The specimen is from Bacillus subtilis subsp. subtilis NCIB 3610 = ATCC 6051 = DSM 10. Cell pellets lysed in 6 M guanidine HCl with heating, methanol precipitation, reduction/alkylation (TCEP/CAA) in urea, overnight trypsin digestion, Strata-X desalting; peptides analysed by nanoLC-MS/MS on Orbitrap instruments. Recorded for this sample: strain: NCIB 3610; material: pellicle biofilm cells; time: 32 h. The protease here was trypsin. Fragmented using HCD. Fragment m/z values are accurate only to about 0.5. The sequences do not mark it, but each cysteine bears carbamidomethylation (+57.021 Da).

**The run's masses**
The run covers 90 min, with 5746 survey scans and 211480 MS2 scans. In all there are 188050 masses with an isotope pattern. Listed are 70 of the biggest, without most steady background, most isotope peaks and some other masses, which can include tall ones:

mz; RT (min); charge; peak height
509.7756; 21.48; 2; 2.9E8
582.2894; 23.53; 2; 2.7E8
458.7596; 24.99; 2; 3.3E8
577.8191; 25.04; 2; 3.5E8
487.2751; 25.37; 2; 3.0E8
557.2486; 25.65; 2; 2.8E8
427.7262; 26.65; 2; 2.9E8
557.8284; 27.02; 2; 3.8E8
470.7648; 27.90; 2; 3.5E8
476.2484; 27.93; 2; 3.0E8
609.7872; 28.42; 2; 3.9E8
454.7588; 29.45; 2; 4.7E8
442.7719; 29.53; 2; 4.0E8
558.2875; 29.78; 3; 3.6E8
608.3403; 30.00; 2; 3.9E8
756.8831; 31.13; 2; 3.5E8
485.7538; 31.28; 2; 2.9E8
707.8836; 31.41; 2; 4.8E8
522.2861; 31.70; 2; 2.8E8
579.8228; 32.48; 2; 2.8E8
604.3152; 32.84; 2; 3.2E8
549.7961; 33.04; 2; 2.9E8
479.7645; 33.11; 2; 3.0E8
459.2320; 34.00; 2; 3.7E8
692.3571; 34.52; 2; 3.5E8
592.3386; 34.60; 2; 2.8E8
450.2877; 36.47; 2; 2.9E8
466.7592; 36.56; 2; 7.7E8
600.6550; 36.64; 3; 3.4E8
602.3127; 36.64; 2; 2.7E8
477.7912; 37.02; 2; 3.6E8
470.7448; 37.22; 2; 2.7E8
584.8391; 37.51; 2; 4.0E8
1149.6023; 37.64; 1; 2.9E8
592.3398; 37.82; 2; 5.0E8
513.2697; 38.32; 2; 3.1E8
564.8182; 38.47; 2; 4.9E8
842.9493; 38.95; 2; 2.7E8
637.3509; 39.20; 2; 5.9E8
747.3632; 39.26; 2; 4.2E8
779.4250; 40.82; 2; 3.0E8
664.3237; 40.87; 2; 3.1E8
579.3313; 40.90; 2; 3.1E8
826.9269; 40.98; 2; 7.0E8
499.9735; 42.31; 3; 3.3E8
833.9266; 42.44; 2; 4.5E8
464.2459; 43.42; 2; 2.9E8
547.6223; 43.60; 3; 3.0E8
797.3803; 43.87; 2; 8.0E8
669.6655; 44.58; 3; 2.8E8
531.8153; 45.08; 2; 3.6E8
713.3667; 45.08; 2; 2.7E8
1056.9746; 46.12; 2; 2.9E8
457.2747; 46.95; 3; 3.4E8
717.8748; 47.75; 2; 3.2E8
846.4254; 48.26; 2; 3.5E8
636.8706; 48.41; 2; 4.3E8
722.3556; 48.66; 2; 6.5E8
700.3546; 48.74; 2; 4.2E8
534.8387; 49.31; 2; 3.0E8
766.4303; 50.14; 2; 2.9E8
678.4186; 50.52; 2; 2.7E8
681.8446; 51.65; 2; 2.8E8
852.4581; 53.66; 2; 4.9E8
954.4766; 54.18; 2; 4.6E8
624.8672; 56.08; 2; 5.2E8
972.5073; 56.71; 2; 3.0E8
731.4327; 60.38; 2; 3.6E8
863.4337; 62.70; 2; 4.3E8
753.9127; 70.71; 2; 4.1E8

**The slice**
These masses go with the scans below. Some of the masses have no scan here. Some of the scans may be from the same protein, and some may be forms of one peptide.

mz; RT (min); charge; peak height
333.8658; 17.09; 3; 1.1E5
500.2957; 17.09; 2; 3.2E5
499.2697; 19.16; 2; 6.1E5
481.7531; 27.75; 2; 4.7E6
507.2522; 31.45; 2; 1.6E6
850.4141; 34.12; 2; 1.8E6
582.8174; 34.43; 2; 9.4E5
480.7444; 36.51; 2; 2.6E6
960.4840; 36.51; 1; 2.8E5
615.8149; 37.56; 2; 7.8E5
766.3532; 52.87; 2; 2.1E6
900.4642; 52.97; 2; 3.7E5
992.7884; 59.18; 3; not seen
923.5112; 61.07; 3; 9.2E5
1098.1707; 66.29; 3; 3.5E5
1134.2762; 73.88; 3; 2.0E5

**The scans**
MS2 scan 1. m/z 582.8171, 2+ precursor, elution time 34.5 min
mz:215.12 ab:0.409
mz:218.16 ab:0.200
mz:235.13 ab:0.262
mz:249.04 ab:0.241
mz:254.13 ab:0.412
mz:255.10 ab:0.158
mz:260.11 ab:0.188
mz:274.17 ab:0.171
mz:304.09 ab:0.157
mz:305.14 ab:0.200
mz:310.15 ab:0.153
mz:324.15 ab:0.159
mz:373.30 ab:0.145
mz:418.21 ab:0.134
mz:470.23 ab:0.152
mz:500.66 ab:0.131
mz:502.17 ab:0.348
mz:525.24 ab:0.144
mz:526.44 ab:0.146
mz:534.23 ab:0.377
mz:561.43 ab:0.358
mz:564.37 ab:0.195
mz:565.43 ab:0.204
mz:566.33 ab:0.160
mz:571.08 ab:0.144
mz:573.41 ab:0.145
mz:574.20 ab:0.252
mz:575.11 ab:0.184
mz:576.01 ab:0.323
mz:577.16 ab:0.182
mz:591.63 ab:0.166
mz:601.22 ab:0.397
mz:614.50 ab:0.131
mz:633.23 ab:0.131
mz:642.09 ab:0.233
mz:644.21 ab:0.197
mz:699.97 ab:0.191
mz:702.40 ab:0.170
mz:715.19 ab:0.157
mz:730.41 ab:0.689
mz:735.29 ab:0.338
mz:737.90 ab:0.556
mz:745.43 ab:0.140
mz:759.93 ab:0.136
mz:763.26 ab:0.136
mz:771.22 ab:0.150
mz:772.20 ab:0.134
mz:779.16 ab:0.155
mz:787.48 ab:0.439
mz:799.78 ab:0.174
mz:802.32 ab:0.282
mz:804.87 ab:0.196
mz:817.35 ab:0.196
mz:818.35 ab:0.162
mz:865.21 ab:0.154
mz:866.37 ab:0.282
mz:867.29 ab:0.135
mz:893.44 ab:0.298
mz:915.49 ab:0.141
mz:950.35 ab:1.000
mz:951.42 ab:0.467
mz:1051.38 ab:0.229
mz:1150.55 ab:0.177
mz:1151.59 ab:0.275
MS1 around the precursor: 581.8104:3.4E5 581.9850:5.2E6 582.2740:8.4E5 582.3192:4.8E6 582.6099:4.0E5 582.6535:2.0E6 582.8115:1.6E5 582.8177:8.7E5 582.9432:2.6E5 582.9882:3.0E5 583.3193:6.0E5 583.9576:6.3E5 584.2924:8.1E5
Proposed peptide: LTGYEVEVVR
Match probability: 99%
Other contenders: none in contention
From: Probable ABC transporter extracellular-binding protein YckB (yckB, P42400)
Ions assigned: 274.17 is y2+; 373.30 is y3+; 502.17 is y4+; 601.22 is y5+; 730.41 is y6+; 893.44 is y7+; 950.35 is y8+; 1051.38 is y9+; 526.44 is y9++; 215.12 is b2+; 254.13 is b3-H2O+; 951.42 is y8+ isotope

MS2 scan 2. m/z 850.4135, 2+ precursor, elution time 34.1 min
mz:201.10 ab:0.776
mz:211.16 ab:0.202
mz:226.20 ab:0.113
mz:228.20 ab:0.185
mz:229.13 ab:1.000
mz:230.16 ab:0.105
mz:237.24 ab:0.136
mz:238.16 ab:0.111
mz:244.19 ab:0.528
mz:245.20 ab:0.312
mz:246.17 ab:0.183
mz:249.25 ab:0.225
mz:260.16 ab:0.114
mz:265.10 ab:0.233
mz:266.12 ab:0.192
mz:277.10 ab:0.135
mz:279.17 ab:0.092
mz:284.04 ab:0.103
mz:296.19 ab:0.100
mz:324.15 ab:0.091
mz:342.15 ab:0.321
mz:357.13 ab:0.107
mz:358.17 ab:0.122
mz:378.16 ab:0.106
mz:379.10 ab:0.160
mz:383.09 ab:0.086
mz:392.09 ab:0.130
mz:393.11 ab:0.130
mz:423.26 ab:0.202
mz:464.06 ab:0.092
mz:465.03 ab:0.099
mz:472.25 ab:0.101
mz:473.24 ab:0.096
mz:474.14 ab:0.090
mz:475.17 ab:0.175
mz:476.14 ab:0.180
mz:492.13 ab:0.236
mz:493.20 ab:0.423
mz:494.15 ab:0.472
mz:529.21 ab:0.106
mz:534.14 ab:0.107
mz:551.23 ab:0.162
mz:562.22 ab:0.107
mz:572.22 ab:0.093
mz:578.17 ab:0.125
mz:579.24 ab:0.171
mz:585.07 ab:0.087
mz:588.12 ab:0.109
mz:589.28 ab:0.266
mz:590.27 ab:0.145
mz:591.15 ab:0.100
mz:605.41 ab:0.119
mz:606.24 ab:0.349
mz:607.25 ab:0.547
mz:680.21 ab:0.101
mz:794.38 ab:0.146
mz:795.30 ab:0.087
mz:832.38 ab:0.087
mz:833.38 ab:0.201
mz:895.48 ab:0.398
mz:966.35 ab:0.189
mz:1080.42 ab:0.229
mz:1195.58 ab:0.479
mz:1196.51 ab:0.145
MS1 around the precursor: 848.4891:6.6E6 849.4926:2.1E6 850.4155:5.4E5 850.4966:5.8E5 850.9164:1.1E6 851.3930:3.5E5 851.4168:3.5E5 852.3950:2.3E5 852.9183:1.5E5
Proposed peptide: EVIYDNATNEQYLK
Match probability: 99%
Other contenders: none in contention
From: Probable ABC transporter extracellular-binding protein YckB (yckB, P42400)
Ions assigned: 260.16 is y2+; 423.26 is y3+; 551.23 is y4+; 794.38 is y6+; 895.48 is y7+; 966.35 is y8+; 1080.42 is y9+; 1195.58 is y10+; 229.13 is b2+; 342.15 is b3+; 211.16 is b2-H2O+; 324.15 is b3-H2O+; 201.10 is a2+; 795.30 is y6+ isotope; 1196.51 is y10+ isotope

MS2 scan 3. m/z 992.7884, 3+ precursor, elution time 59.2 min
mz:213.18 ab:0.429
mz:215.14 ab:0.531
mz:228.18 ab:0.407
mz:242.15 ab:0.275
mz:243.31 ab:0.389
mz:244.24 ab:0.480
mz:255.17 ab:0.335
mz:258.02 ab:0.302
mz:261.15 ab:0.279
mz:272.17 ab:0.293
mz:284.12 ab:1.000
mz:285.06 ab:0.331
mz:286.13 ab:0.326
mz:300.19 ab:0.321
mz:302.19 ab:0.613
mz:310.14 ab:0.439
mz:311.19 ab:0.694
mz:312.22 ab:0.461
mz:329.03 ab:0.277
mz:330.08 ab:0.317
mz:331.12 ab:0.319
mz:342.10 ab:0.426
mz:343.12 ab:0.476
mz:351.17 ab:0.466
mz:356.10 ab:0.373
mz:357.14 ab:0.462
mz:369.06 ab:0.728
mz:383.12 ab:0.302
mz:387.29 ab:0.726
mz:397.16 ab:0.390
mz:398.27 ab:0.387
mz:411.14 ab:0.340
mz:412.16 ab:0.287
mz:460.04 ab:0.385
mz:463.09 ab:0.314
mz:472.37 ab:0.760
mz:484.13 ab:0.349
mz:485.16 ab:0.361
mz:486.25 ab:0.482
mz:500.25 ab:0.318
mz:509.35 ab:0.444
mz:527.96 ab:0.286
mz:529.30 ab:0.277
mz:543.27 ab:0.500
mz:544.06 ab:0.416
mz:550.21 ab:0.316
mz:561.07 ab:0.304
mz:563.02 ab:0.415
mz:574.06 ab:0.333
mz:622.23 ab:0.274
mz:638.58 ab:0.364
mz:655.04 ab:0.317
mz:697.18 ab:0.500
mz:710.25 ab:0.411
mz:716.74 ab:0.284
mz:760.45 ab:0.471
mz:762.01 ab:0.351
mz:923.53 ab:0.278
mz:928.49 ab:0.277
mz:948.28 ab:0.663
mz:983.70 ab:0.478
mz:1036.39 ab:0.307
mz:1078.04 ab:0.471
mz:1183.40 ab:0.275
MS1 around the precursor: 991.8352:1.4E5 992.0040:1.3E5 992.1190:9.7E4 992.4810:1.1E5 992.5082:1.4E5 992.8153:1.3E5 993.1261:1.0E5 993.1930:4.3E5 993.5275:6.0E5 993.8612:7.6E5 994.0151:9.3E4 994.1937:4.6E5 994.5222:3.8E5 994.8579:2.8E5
Proposed peptide: none found

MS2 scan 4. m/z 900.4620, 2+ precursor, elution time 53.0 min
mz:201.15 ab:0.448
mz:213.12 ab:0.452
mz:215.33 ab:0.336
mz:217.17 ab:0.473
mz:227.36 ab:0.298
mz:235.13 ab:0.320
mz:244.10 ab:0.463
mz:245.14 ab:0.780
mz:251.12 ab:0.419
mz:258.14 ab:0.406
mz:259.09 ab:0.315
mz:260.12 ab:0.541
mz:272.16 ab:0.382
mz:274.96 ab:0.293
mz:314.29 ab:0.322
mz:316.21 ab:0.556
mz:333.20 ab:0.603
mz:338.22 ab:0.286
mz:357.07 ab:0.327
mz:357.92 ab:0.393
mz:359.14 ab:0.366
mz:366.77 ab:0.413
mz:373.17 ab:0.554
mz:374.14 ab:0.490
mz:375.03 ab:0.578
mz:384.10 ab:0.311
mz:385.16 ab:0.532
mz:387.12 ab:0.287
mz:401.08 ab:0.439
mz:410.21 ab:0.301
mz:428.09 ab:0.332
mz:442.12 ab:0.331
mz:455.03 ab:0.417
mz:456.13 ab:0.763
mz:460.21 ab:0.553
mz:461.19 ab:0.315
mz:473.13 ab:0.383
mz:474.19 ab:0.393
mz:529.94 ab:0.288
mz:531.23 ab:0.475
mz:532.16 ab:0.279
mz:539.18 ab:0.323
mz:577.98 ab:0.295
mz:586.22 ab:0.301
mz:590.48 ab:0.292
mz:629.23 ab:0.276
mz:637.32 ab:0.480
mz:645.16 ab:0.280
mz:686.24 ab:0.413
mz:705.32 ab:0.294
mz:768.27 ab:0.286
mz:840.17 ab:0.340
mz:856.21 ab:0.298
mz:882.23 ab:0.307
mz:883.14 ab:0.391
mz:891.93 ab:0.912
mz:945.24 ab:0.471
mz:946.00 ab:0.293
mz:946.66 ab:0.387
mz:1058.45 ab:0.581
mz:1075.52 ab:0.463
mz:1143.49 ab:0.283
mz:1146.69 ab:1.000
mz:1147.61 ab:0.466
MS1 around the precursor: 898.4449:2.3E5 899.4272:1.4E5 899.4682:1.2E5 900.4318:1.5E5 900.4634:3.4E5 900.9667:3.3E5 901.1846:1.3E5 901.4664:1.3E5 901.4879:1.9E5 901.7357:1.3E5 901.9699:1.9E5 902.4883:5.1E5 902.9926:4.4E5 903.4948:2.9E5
Proposed peptide: QGFSAYAETNSLASLIK
Match probability: 98%
Other contenders: none in contention
From: Uncharacterized protein YtzJ (ytzJ, C0H3P9)
Ions assigned: 260.12 is y2+; 373.17 is y3+; 460.21 is y4+; 531.23 is y5+; 946.66 is y9+; 1075.52 is y10+; 1146.69 is y11+; 333.20 is b3+; 473.13 is b5-H2O+; 1147.61 is y11+ isotope

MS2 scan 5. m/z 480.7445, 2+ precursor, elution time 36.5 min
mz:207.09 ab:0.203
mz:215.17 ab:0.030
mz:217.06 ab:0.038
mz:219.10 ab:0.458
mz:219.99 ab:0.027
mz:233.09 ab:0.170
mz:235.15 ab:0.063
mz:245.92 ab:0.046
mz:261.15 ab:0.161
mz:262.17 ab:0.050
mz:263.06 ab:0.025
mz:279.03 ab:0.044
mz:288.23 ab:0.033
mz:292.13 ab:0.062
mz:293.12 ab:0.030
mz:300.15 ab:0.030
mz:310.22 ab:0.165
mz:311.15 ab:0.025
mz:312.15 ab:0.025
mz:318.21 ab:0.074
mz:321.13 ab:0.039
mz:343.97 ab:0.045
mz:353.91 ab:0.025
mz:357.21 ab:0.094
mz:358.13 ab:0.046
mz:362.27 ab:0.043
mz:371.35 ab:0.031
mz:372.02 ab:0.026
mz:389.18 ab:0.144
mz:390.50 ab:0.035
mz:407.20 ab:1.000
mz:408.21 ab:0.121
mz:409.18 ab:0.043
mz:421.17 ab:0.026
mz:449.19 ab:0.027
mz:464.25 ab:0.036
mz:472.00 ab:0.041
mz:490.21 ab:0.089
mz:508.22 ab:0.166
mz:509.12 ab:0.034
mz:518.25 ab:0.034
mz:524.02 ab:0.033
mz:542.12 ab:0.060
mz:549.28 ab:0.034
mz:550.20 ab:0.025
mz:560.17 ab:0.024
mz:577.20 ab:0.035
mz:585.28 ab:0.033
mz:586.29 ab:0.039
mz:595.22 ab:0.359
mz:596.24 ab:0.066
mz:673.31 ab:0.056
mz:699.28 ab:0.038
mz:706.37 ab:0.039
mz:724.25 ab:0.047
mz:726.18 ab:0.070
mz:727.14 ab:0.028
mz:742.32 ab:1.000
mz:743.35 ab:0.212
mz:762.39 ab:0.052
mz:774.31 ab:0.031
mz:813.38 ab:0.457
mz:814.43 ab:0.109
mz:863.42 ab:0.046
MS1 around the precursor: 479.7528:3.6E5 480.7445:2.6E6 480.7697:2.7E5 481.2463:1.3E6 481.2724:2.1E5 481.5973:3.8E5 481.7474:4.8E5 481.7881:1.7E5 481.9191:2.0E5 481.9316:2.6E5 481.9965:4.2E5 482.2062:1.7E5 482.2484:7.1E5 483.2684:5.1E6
Proposed peptide: FAFSTPYK
Match probability: 99%
Other contenders: none in contention
From: Probable ABC transporter extracellular-binding protein YckB (yckB, P42400)
Ions assigned: 310.22 is y2+; 407.20 is y3+; 508.22 is y4+; 595.22 is y5+; 742.32 is y6+; 813.38 is y7+; 219.10 is b2+; 292.13 is y2-H2O+; 389.18 is y3-H2O+; 490.21 is y4-H2O+; 408.21 is y3+ isotope; 509.12 is y4+ isotope; 596.24 is y5+ isotope; 743.35 is y6+ isotope

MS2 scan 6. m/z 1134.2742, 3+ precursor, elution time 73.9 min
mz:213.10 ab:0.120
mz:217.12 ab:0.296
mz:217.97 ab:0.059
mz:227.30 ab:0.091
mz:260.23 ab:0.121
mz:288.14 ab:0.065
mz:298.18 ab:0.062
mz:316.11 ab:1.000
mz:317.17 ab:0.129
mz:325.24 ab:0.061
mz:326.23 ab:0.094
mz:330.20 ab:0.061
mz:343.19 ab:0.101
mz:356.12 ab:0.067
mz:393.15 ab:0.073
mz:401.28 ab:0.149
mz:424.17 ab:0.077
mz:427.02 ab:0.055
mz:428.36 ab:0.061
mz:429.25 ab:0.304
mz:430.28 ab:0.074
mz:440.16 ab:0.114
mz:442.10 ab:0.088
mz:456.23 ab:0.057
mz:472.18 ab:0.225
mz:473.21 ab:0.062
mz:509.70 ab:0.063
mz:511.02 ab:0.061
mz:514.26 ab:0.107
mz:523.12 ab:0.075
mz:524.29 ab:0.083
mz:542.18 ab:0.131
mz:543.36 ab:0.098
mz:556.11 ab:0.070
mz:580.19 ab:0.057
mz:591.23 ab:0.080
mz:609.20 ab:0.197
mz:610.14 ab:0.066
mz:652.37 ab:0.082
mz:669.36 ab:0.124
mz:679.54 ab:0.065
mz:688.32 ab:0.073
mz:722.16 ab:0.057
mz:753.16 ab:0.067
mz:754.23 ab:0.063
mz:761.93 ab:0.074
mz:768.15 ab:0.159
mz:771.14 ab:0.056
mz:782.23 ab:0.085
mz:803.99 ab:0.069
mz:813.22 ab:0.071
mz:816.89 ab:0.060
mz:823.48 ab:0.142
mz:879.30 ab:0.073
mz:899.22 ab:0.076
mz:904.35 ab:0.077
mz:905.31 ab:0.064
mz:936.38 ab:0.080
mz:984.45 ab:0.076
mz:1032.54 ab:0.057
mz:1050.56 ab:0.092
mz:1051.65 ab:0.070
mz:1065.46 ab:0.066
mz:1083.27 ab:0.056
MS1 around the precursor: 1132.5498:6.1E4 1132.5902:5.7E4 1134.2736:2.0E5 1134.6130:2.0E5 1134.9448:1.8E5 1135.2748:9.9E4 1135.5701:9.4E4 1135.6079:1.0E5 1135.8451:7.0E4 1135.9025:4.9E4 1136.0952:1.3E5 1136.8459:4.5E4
Proposed peptide: TDVILNDYYLQTLALAAFPDLNITIHPDIK
Match probability: 99%
Other contenders: none in contention
From: Probable ABC transporter extracellular-binding protein YckB (yckB, P42400)
Ions assigned: 260.23 is y2+; 472.18 is y4+; 609.20 is y5+; 823.48 is y7+; 936.38 is y8+; 1050.56 is y9+; 217.12 is b2+; 316.11 is b3+; 429.25 is b4+; 542.18 is b5+; 591.23 is y5-H2O+; 298.18 is b3-H2O+; 524.29 is b5-H2O+; 288.14 is a3+; 401.28 is a4+; 514.26 is a5+; 430.28 is b4+ isotope; 473.21 is y4+ isotope; 610.14 is y5+ isotope; 1051.65 is y9+ isotope

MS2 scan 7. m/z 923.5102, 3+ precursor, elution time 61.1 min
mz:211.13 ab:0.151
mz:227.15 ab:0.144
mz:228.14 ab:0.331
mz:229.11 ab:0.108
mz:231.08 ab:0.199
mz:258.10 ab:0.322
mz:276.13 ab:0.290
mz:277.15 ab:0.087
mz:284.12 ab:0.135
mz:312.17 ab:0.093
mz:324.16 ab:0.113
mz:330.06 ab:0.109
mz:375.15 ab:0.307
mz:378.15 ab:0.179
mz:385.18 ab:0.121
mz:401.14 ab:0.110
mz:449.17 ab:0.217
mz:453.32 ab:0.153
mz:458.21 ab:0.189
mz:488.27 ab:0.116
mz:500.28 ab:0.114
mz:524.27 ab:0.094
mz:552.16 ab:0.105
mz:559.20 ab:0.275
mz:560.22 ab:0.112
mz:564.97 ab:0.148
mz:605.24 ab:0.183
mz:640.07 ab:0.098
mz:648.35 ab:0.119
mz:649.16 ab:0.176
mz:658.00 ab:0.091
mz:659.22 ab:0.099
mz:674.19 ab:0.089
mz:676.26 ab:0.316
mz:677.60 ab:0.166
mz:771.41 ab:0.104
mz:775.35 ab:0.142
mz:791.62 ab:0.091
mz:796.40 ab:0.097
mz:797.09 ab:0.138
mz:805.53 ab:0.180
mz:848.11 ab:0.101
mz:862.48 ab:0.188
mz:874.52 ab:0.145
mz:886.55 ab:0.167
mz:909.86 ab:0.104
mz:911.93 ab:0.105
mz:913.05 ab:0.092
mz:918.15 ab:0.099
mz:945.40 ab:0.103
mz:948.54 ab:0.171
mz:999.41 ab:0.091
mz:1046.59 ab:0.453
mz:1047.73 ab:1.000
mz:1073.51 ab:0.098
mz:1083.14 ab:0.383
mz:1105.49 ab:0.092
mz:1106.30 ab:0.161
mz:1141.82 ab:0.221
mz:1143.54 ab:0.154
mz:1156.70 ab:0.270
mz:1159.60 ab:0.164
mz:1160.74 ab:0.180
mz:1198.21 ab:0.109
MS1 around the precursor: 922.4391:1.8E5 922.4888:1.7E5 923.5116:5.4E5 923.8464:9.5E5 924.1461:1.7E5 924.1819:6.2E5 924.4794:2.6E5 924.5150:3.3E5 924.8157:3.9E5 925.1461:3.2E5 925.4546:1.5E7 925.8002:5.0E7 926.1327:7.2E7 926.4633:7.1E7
Proposed peptide: KVTEFAPILEVSASHITAVTDALVEK
Match probability: 99%
Other contenders: none in contention
From: Uncharacterized HTH-type transcriptional regulator YpoP (ypoP, P54182)
Ions assigned: 276.13 is y2+; 375.15 is y3+; 488.27 is y4+; 559.20 is y5+; 674.19 is y6+; 775.35 is y7+; 874.52 is y8+; 945.40 is y9+; 1046.59 is y10+; 1159.60 is y11+; 771.41 is y15++; 228.14 is b2+; 458.21 is b4+; 605.24 is b5+; 676.26 is b6+; 886.55 is b8+; 500.28 is b9++; 564.97 is b10++; 658.00 is b12++; 805.53 is b15++; 1105.49 is b21++; 258.10 is y2-H2O+; 211.13 is b2-NH3+; 312.17 is b3-NH3+; 796.40 is b15-H2O++; 648.35 is a6+; 560.22 is y5+ isotope

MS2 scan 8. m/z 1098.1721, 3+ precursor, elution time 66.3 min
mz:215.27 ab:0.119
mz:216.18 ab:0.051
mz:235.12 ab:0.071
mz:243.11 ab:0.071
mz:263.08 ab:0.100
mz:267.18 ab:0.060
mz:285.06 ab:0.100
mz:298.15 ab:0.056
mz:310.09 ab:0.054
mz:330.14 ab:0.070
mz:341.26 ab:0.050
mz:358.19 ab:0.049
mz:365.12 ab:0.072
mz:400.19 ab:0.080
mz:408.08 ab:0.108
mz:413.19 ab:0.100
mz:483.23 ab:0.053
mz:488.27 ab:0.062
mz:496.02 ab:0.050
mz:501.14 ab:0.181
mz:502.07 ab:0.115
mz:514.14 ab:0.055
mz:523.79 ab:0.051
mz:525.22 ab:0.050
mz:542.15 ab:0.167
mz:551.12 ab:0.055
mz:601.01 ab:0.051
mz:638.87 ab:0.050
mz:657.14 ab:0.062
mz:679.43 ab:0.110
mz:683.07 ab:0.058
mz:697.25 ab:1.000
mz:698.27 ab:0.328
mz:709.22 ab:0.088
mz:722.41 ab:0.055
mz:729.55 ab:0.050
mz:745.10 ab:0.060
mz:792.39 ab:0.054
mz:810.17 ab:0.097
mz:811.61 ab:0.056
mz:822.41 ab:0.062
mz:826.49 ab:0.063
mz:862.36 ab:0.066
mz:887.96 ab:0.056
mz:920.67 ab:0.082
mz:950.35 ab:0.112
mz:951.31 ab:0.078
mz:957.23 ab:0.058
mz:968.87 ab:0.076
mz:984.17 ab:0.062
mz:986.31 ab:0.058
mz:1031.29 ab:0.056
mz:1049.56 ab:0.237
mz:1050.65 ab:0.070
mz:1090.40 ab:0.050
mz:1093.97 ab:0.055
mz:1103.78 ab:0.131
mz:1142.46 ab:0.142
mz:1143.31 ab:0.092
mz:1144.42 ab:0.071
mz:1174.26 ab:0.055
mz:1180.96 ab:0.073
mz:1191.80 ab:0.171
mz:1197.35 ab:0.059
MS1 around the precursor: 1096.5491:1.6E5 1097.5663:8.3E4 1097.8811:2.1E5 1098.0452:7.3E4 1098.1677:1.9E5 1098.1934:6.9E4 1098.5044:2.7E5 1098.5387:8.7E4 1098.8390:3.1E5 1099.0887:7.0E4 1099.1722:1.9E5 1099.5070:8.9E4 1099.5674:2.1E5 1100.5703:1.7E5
Proposed peptide: ELQSHNLQVYEDLTDFGCWFIPVTDEH
Match probability: 99%
Other contenders: none in contention
From: Uncharacterized protein YtzJ (ytzJ, C0H3P9)
Ions assigned: 285.06 is y2+; 400.19 is y3+; 501.14 is y4+; 697.25 is y6+; 810.17 is y7+; 862.36 is y14++; 243.11 is b2+; 298.15 is b5++; 709.22 is b6+; 822.41 is b7+; 950.35 is b8+; 1049.56 is b9+; 525.22 is b9++; 792.39 is y7-H2O+; 215.27 is a2+; 698.27 is y6+ isotope; 951.31 is b8+ isotope; 1050.65 is b9+ isotope

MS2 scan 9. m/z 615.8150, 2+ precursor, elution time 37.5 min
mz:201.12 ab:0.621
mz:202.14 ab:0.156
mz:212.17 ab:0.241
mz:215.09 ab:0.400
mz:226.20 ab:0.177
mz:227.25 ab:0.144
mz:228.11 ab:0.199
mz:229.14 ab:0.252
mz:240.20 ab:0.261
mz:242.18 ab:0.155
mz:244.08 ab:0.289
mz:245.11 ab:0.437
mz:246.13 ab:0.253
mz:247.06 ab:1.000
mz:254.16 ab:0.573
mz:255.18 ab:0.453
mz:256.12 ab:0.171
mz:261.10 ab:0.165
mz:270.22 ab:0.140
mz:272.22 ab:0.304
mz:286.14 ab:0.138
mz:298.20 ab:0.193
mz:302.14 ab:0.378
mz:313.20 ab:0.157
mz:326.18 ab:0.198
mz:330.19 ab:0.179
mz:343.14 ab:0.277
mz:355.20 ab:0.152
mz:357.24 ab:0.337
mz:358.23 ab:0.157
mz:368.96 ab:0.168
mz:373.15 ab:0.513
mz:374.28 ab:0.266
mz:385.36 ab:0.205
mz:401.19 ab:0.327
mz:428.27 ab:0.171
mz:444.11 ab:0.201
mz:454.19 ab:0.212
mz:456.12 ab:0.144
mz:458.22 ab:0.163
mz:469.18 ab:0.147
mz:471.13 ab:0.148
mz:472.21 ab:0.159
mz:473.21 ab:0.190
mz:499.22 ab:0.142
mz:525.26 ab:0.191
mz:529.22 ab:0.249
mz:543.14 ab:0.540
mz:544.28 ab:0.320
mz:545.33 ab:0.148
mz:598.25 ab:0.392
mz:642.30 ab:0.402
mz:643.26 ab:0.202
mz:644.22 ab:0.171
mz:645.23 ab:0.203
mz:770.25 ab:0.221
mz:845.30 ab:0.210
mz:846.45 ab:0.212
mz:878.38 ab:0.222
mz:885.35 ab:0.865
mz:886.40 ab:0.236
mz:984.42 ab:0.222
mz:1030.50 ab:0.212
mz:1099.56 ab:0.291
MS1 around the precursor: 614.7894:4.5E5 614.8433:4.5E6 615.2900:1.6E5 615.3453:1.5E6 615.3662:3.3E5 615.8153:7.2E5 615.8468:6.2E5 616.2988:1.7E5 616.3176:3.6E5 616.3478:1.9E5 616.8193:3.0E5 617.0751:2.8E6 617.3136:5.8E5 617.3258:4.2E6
Proposed peptide: KIDADVQDVDL
Match probability: 99%
Other contenders: none in contention
From: Probable ABC transporter extracellular-binding protein YckB (yckB, P42400)
Ions assigned: 247.06 is y2+; 242.18 is b2+; 357.24 is b3+; 428.27 is b4+; 543.14 is b5+; 272.22 is b5++; 642.30 is b6+; 770.25 is b7+; 885.35 is b8+; 984.42 is b9+; 1099.56 is b10+; 229.14 is y2-H2O+; 525.26 is b5-H2O+; 643.26 is b6+ isotope; 886.40 is b8+ isotope

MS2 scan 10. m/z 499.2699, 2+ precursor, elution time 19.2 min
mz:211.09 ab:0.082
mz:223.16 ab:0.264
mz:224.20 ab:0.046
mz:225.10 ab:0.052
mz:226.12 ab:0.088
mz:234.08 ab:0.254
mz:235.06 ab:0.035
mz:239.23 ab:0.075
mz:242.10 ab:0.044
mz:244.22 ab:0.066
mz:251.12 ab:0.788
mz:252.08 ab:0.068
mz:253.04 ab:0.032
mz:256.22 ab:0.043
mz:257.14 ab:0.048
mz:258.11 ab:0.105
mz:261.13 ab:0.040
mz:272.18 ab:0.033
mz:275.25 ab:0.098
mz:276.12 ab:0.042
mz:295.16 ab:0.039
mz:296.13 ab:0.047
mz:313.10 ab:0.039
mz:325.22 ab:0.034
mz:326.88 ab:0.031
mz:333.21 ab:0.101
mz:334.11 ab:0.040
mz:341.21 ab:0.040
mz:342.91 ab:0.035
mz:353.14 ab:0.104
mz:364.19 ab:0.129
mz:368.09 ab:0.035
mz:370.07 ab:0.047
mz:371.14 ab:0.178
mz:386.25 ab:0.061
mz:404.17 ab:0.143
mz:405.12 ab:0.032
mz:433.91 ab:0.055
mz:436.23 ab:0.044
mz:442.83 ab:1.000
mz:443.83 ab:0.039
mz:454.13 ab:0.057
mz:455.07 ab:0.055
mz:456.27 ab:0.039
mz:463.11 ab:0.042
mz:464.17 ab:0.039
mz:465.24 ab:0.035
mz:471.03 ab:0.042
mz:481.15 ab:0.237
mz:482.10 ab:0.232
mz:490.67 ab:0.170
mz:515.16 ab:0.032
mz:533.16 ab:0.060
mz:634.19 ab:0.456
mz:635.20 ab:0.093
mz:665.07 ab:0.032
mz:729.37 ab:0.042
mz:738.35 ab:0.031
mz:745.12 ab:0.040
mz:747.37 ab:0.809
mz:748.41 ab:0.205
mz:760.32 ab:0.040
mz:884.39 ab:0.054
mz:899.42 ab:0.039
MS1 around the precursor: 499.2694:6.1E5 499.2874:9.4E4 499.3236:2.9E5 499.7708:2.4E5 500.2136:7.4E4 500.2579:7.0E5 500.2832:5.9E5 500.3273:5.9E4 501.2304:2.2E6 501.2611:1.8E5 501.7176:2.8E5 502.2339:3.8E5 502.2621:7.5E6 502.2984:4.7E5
Proposed peptide: IHITEAGEK
Match probability: 99%
Other contenders: none in contention
From: Uncharacterized HTH-type transcriptional regulator YpoP (ypoP, P54182)
Ions assigned: 276.12 is y2+; 333.21 is y3+; 404.17 is y4+; 533.16 is y5+; 634.19 is y6+; 747.37 is y7+; 884.39 is y8+; 442.83 is y8++; 251.12 is b2+; 364.19 is b3+; 386.25 is y4-H2O+; 515.16 is y5-H2O+; 729.37 is y7-H2O+; 234.08 is b2-NH3+; 223.16 is a2+; 258.11 is y2-H2O+ or y5-H2O++; 405.12 is y4+ isotope; 635.20 is y6+ isotope; 748.41 is y7+ isotope

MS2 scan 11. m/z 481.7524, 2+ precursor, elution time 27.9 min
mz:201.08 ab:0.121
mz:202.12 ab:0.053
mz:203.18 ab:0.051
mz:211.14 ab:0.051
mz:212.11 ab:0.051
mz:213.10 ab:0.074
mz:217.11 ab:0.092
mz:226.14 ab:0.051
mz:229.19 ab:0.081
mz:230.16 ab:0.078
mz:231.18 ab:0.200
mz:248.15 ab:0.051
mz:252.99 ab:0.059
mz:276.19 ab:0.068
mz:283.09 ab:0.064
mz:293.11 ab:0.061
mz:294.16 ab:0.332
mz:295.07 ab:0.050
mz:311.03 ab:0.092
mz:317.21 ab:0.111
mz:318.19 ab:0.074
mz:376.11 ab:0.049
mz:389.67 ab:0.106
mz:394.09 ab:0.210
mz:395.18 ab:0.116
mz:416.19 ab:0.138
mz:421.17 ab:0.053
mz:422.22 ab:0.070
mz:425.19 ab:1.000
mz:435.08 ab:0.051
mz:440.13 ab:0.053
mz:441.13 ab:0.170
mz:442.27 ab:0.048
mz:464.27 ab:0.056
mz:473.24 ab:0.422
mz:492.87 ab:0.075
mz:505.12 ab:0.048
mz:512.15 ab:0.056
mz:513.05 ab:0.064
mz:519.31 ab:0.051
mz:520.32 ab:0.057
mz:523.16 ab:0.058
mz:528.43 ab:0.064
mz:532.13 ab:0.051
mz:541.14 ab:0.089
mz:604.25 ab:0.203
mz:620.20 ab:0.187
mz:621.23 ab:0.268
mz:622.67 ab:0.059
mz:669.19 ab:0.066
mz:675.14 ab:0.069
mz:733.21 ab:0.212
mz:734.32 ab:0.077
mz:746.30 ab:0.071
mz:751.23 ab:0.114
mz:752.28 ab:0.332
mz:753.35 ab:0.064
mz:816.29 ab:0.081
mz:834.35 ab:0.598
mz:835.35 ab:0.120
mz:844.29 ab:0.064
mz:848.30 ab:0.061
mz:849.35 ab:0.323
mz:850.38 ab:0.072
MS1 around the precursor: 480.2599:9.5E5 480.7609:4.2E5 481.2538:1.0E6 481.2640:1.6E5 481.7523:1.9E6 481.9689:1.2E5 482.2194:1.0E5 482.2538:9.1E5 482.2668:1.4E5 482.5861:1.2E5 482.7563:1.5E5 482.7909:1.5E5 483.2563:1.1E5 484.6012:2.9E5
Proposed peptide: KTEYFFK
Match probability: 99%
Other contenders: none in contention
From: Uncharacterized HTH-type transcriptional regulator YpoP (ypoP, P54182)
Ions assigned: 294.16 is y2+; 441.13 is y3+; 604.25 is y4+; 733.21 is y5+; 834.35 is y6+; 669.19 is b5+; 816.29 is b6+; 276.19 is y2-H2O+; 212.11 is b2-H2O+; 213.10 is b2-NH3+; 505.12 is b4-NH3+; 442.27 is y3+ isotope; 734.32 is y5+ isotope; 835.35 is y6+ isotope

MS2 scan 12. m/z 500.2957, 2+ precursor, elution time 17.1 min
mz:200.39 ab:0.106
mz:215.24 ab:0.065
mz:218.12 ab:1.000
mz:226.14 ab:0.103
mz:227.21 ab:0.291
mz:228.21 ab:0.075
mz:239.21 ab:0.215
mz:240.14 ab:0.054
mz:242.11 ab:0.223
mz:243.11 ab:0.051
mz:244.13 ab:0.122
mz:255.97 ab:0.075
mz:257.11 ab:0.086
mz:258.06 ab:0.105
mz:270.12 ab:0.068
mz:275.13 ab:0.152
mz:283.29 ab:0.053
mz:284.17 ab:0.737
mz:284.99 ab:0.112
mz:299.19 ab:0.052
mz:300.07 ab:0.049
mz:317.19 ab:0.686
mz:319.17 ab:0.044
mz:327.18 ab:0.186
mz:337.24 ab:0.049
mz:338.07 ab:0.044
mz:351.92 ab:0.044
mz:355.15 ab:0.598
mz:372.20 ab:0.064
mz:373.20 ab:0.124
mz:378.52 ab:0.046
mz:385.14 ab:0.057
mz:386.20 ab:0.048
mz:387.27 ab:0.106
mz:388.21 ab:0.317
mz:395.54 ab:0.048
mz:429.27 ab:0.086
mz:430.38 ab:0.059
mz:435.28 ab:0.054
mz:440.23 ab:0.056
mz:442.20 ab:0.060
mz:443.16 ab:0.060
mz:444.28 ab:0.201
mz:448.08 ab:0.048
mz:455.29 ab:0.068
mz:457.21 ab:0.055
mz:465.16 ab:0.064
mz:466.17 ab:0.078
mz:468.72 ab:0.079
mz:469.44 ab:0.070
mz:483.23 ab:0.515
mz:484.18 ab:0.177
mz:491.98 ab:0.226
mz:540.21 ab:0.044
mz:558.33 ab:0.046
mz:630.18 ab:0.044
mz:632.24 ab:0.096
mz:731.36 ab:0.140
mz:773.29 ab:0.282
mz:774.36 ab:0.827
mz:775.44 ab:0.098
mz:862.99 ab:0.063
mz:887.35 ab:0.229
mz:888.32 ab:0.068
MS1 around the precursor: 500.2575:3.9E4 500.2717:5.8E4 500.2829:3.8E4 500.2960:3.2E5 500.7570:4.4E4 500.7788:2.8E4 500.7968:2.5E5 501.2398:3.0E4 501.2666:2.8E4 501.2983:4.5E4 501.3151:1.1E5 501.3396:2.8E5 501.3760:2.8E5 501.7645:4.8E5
Proposed peptide: ILSEQGPKK
Match probability: 95%
Other contenders: none in contention
From: Uncharacterized HTH-type transcriptional regulator YpoP (ypoP, P54182)
Ions assigned: 275.13 is y2+; 372.20 is y3+; 429.27 is y4+; 773.29 is y7+; 387.27 is y7++; 227.21 is b2+; 257.11 is y2-H2O+; 258.06 is y2-NH3+; 355.15 is y3-NH3+; 540.21 is y5-NH3+

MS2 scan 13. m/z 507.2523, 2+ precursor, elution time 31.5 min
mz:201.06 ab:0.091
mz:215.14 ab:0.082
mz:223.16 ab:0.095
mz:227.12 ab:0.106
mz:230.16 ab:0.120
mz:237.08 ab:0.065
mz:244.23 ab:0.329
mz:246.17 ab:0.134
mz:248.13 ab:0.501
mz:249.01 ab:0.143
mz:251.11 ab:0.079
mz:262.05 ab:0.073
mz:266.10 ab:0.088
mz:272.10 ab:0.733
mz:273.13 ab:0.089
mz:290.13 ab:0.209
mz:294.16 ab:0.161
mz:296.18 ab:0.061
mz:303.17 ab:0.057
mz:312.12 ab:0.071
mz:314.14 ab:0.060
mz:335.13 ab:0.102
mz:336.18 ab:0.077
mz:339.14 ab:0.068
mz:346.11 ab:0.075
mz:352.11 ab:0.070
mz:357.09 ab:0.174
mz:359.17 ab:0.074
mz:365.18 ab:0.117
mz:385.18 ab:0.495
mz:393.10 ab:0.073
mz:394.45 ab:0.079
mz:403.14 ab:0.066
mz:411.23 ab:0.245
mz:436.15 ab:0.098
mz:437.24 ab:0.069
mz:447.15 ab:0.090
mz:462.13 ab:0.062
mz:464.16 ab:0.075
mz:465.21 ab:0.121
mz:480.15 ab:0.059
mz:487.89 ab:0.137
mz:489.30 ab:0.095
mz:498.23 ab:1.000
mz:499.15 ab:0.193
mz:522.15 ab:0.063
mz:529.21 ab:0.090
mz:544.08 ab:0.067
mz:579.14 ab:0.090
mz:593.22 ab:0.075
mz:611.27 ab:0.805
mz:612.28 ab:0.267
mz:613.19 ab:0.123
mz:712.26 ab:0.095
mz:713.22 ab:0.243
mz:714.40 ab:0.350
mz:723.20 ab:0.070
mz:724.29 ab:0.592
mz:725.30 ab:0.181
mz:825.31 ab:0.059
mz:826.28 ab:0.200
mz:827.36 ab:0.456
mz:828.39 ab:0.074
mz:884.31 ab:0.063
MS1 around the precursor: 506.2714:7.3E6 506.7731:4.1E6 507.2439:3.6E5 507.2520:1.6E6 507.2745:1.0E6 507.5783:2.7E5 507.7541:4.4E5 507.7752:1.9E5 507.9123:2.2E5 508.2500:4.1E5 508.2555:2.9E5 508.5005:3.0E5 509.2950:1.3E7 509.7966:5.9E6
Proposed peptide: ECLLSYTK
Match probability: 99%
Other contenders: none in contention
From: Tryptophan prenyltransferase ComQ (comQ, P33690)
Ions assigned: 248.13 is y2+; 411.23 is y3+; 611.27 is y5+; 724.29 is y6+; 290.13 is b2+; 403.14 is b3+; 230.16 is y2-H2O+; 393.10 is y3-H2O+; 480.15 is y4-H2O+; 593.22 is y5-H2O+; 272.10 is b2-H2O+; 385.18 is b3-H2O+; 262.05 is a2+; 612.28 is y5+ isotope; 725.30 is y6+ isotope

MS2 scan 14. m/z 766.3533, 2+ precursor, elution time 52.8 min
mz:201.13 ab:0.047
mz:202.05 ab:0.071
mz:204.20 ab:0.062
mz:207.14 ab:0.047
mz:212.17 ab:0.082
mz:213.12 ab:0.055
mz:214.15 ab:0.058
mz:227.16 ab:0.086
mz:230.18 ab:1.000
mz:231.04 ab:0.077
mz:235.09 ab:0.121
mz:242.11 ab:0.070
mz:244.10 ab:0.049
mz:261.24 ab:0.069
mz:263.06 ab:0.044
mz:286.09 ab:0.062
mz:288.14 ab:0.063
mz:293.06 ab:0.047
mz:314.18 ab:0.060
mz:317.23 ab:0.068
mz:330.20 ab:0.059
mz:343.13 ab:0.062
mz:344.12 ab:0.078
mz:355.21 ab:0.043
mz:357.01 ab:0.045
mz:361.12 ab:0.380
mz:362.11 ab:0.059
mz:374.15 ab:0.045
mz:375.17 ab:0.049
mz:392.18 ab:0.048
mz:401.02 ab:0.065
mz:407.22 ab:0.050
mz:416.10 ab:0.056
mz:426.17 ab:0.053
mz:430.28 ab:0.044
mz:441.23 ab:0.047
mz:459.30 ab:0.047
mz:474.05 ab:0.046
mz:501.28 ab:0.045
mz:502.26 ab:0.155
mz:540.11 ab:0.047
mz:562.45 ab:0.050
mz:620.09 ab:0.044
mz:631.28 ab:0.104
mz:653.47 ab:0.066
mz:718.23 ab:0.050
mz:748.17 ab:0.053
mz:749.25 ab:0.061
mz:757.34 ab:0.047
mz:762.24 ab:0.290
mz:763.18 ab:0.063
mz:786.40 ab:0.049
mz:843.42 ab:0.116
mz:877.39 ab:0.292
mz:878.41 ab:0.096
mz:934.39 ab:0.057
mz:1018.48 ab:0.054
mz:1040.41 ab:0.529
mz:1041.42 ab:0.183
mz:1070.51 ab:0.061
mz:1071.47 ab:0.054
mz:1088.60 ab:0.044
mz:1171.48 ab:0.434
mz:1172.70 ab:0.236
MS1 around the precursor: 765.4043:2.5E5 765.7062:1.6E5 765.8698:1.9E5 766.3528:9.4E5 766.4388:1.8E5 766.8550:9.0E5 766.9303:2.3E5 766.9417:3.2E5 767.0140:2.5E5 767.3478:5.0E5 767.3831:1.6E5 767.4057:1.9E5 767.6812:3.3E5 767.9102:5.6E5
Proposed peptide: TQMMYDMETLLR
Match probability: 99%
Other contenders: none in contention
From: Uncharacterized HTH-type transcriptional regulator YpoP (ypoP, P54182)
Ions assigned: 288.14 is y2+; 502.26 is y4+; 631.28 is y5+; 762.24 is y6+; 877.39 is y7+; 1040.41 is y8+; 1171.48 is y9+; 230.18 is b2+; 361.12 is b3+; 212.17 is b2-H2O+; 343.13 is b3-H2O+; 344.12 is b3-NH3+; 474.05 is b4-H2O+; 202.05 is a2+; 757.34 is parent-H2O++; 362.11 is b3+ isotope; 763.18 is y6+ isotope; 878.41 is y7+ isotope; 1041.42 is y8+ isotope

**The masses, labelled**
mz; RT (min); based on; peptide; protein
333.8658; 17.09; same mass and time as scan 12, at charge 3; ILSEQGPKK; ypoP
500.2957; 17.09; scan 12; ILSEQGPKK; ypoP
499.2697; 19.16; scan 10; IHITEAGEK; ypoP
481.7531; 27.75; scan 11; KTEYFFK; ypoP
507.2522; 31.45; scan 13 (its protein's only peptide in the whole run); ECLLSYTK; comQ (rests on one peptide)
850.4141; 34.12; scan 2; EVIYDNATNEQYLK; yckB
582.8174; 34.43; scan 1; LTGYEVEVVR; yckB
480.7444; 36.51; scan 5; FAFSTPYK; yckB
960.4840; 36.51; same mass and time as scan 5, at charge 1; FAFSTPYK; yckB
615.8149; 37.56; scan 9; KIDADVQDVDL; yckB
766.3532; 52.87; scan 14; TQMMYDMETLLR; ypoP
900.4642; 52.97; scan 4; QGFSAYAETNSLASLIK; ytzJ
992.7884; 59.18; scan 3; not assigned; -
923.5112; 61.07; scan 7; KVTEFAPILEVSASHITAVTDALVEK; ypoP
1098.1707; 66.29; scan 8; ELQSHNLQVYEDLTDFGCWFIPVTDEH; ytzJ
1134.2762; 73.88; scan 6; TDVILNDYYLQTLALAAFPDLNITIHPDIK; yckB

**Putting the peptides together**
- Scans 1, 2, 5, 6 and 9: 5 peptides of Probable ABC transporter extracellular-binding protein YckB (yckB, P42400). These scans cover residues 70-79, 125-132, 178-191, 198-227 and 277-287 of its 287 residues.
- Scans 4 and 8: 2 peptides of Uncharacterized protein YtzJ (ytzJ, C0H3P9). These scans cover residues 19-35 and 37-63 of its 63 residues.
- Scans 7, 10, 11, 12 and 14: 5 peptides of Uncharacterized HTH-type transcriptional regulator YpoP (ypoP, P54182). These scans cover residues 5-16, 44-77, 94-102 and 111-117 of its 141 residues.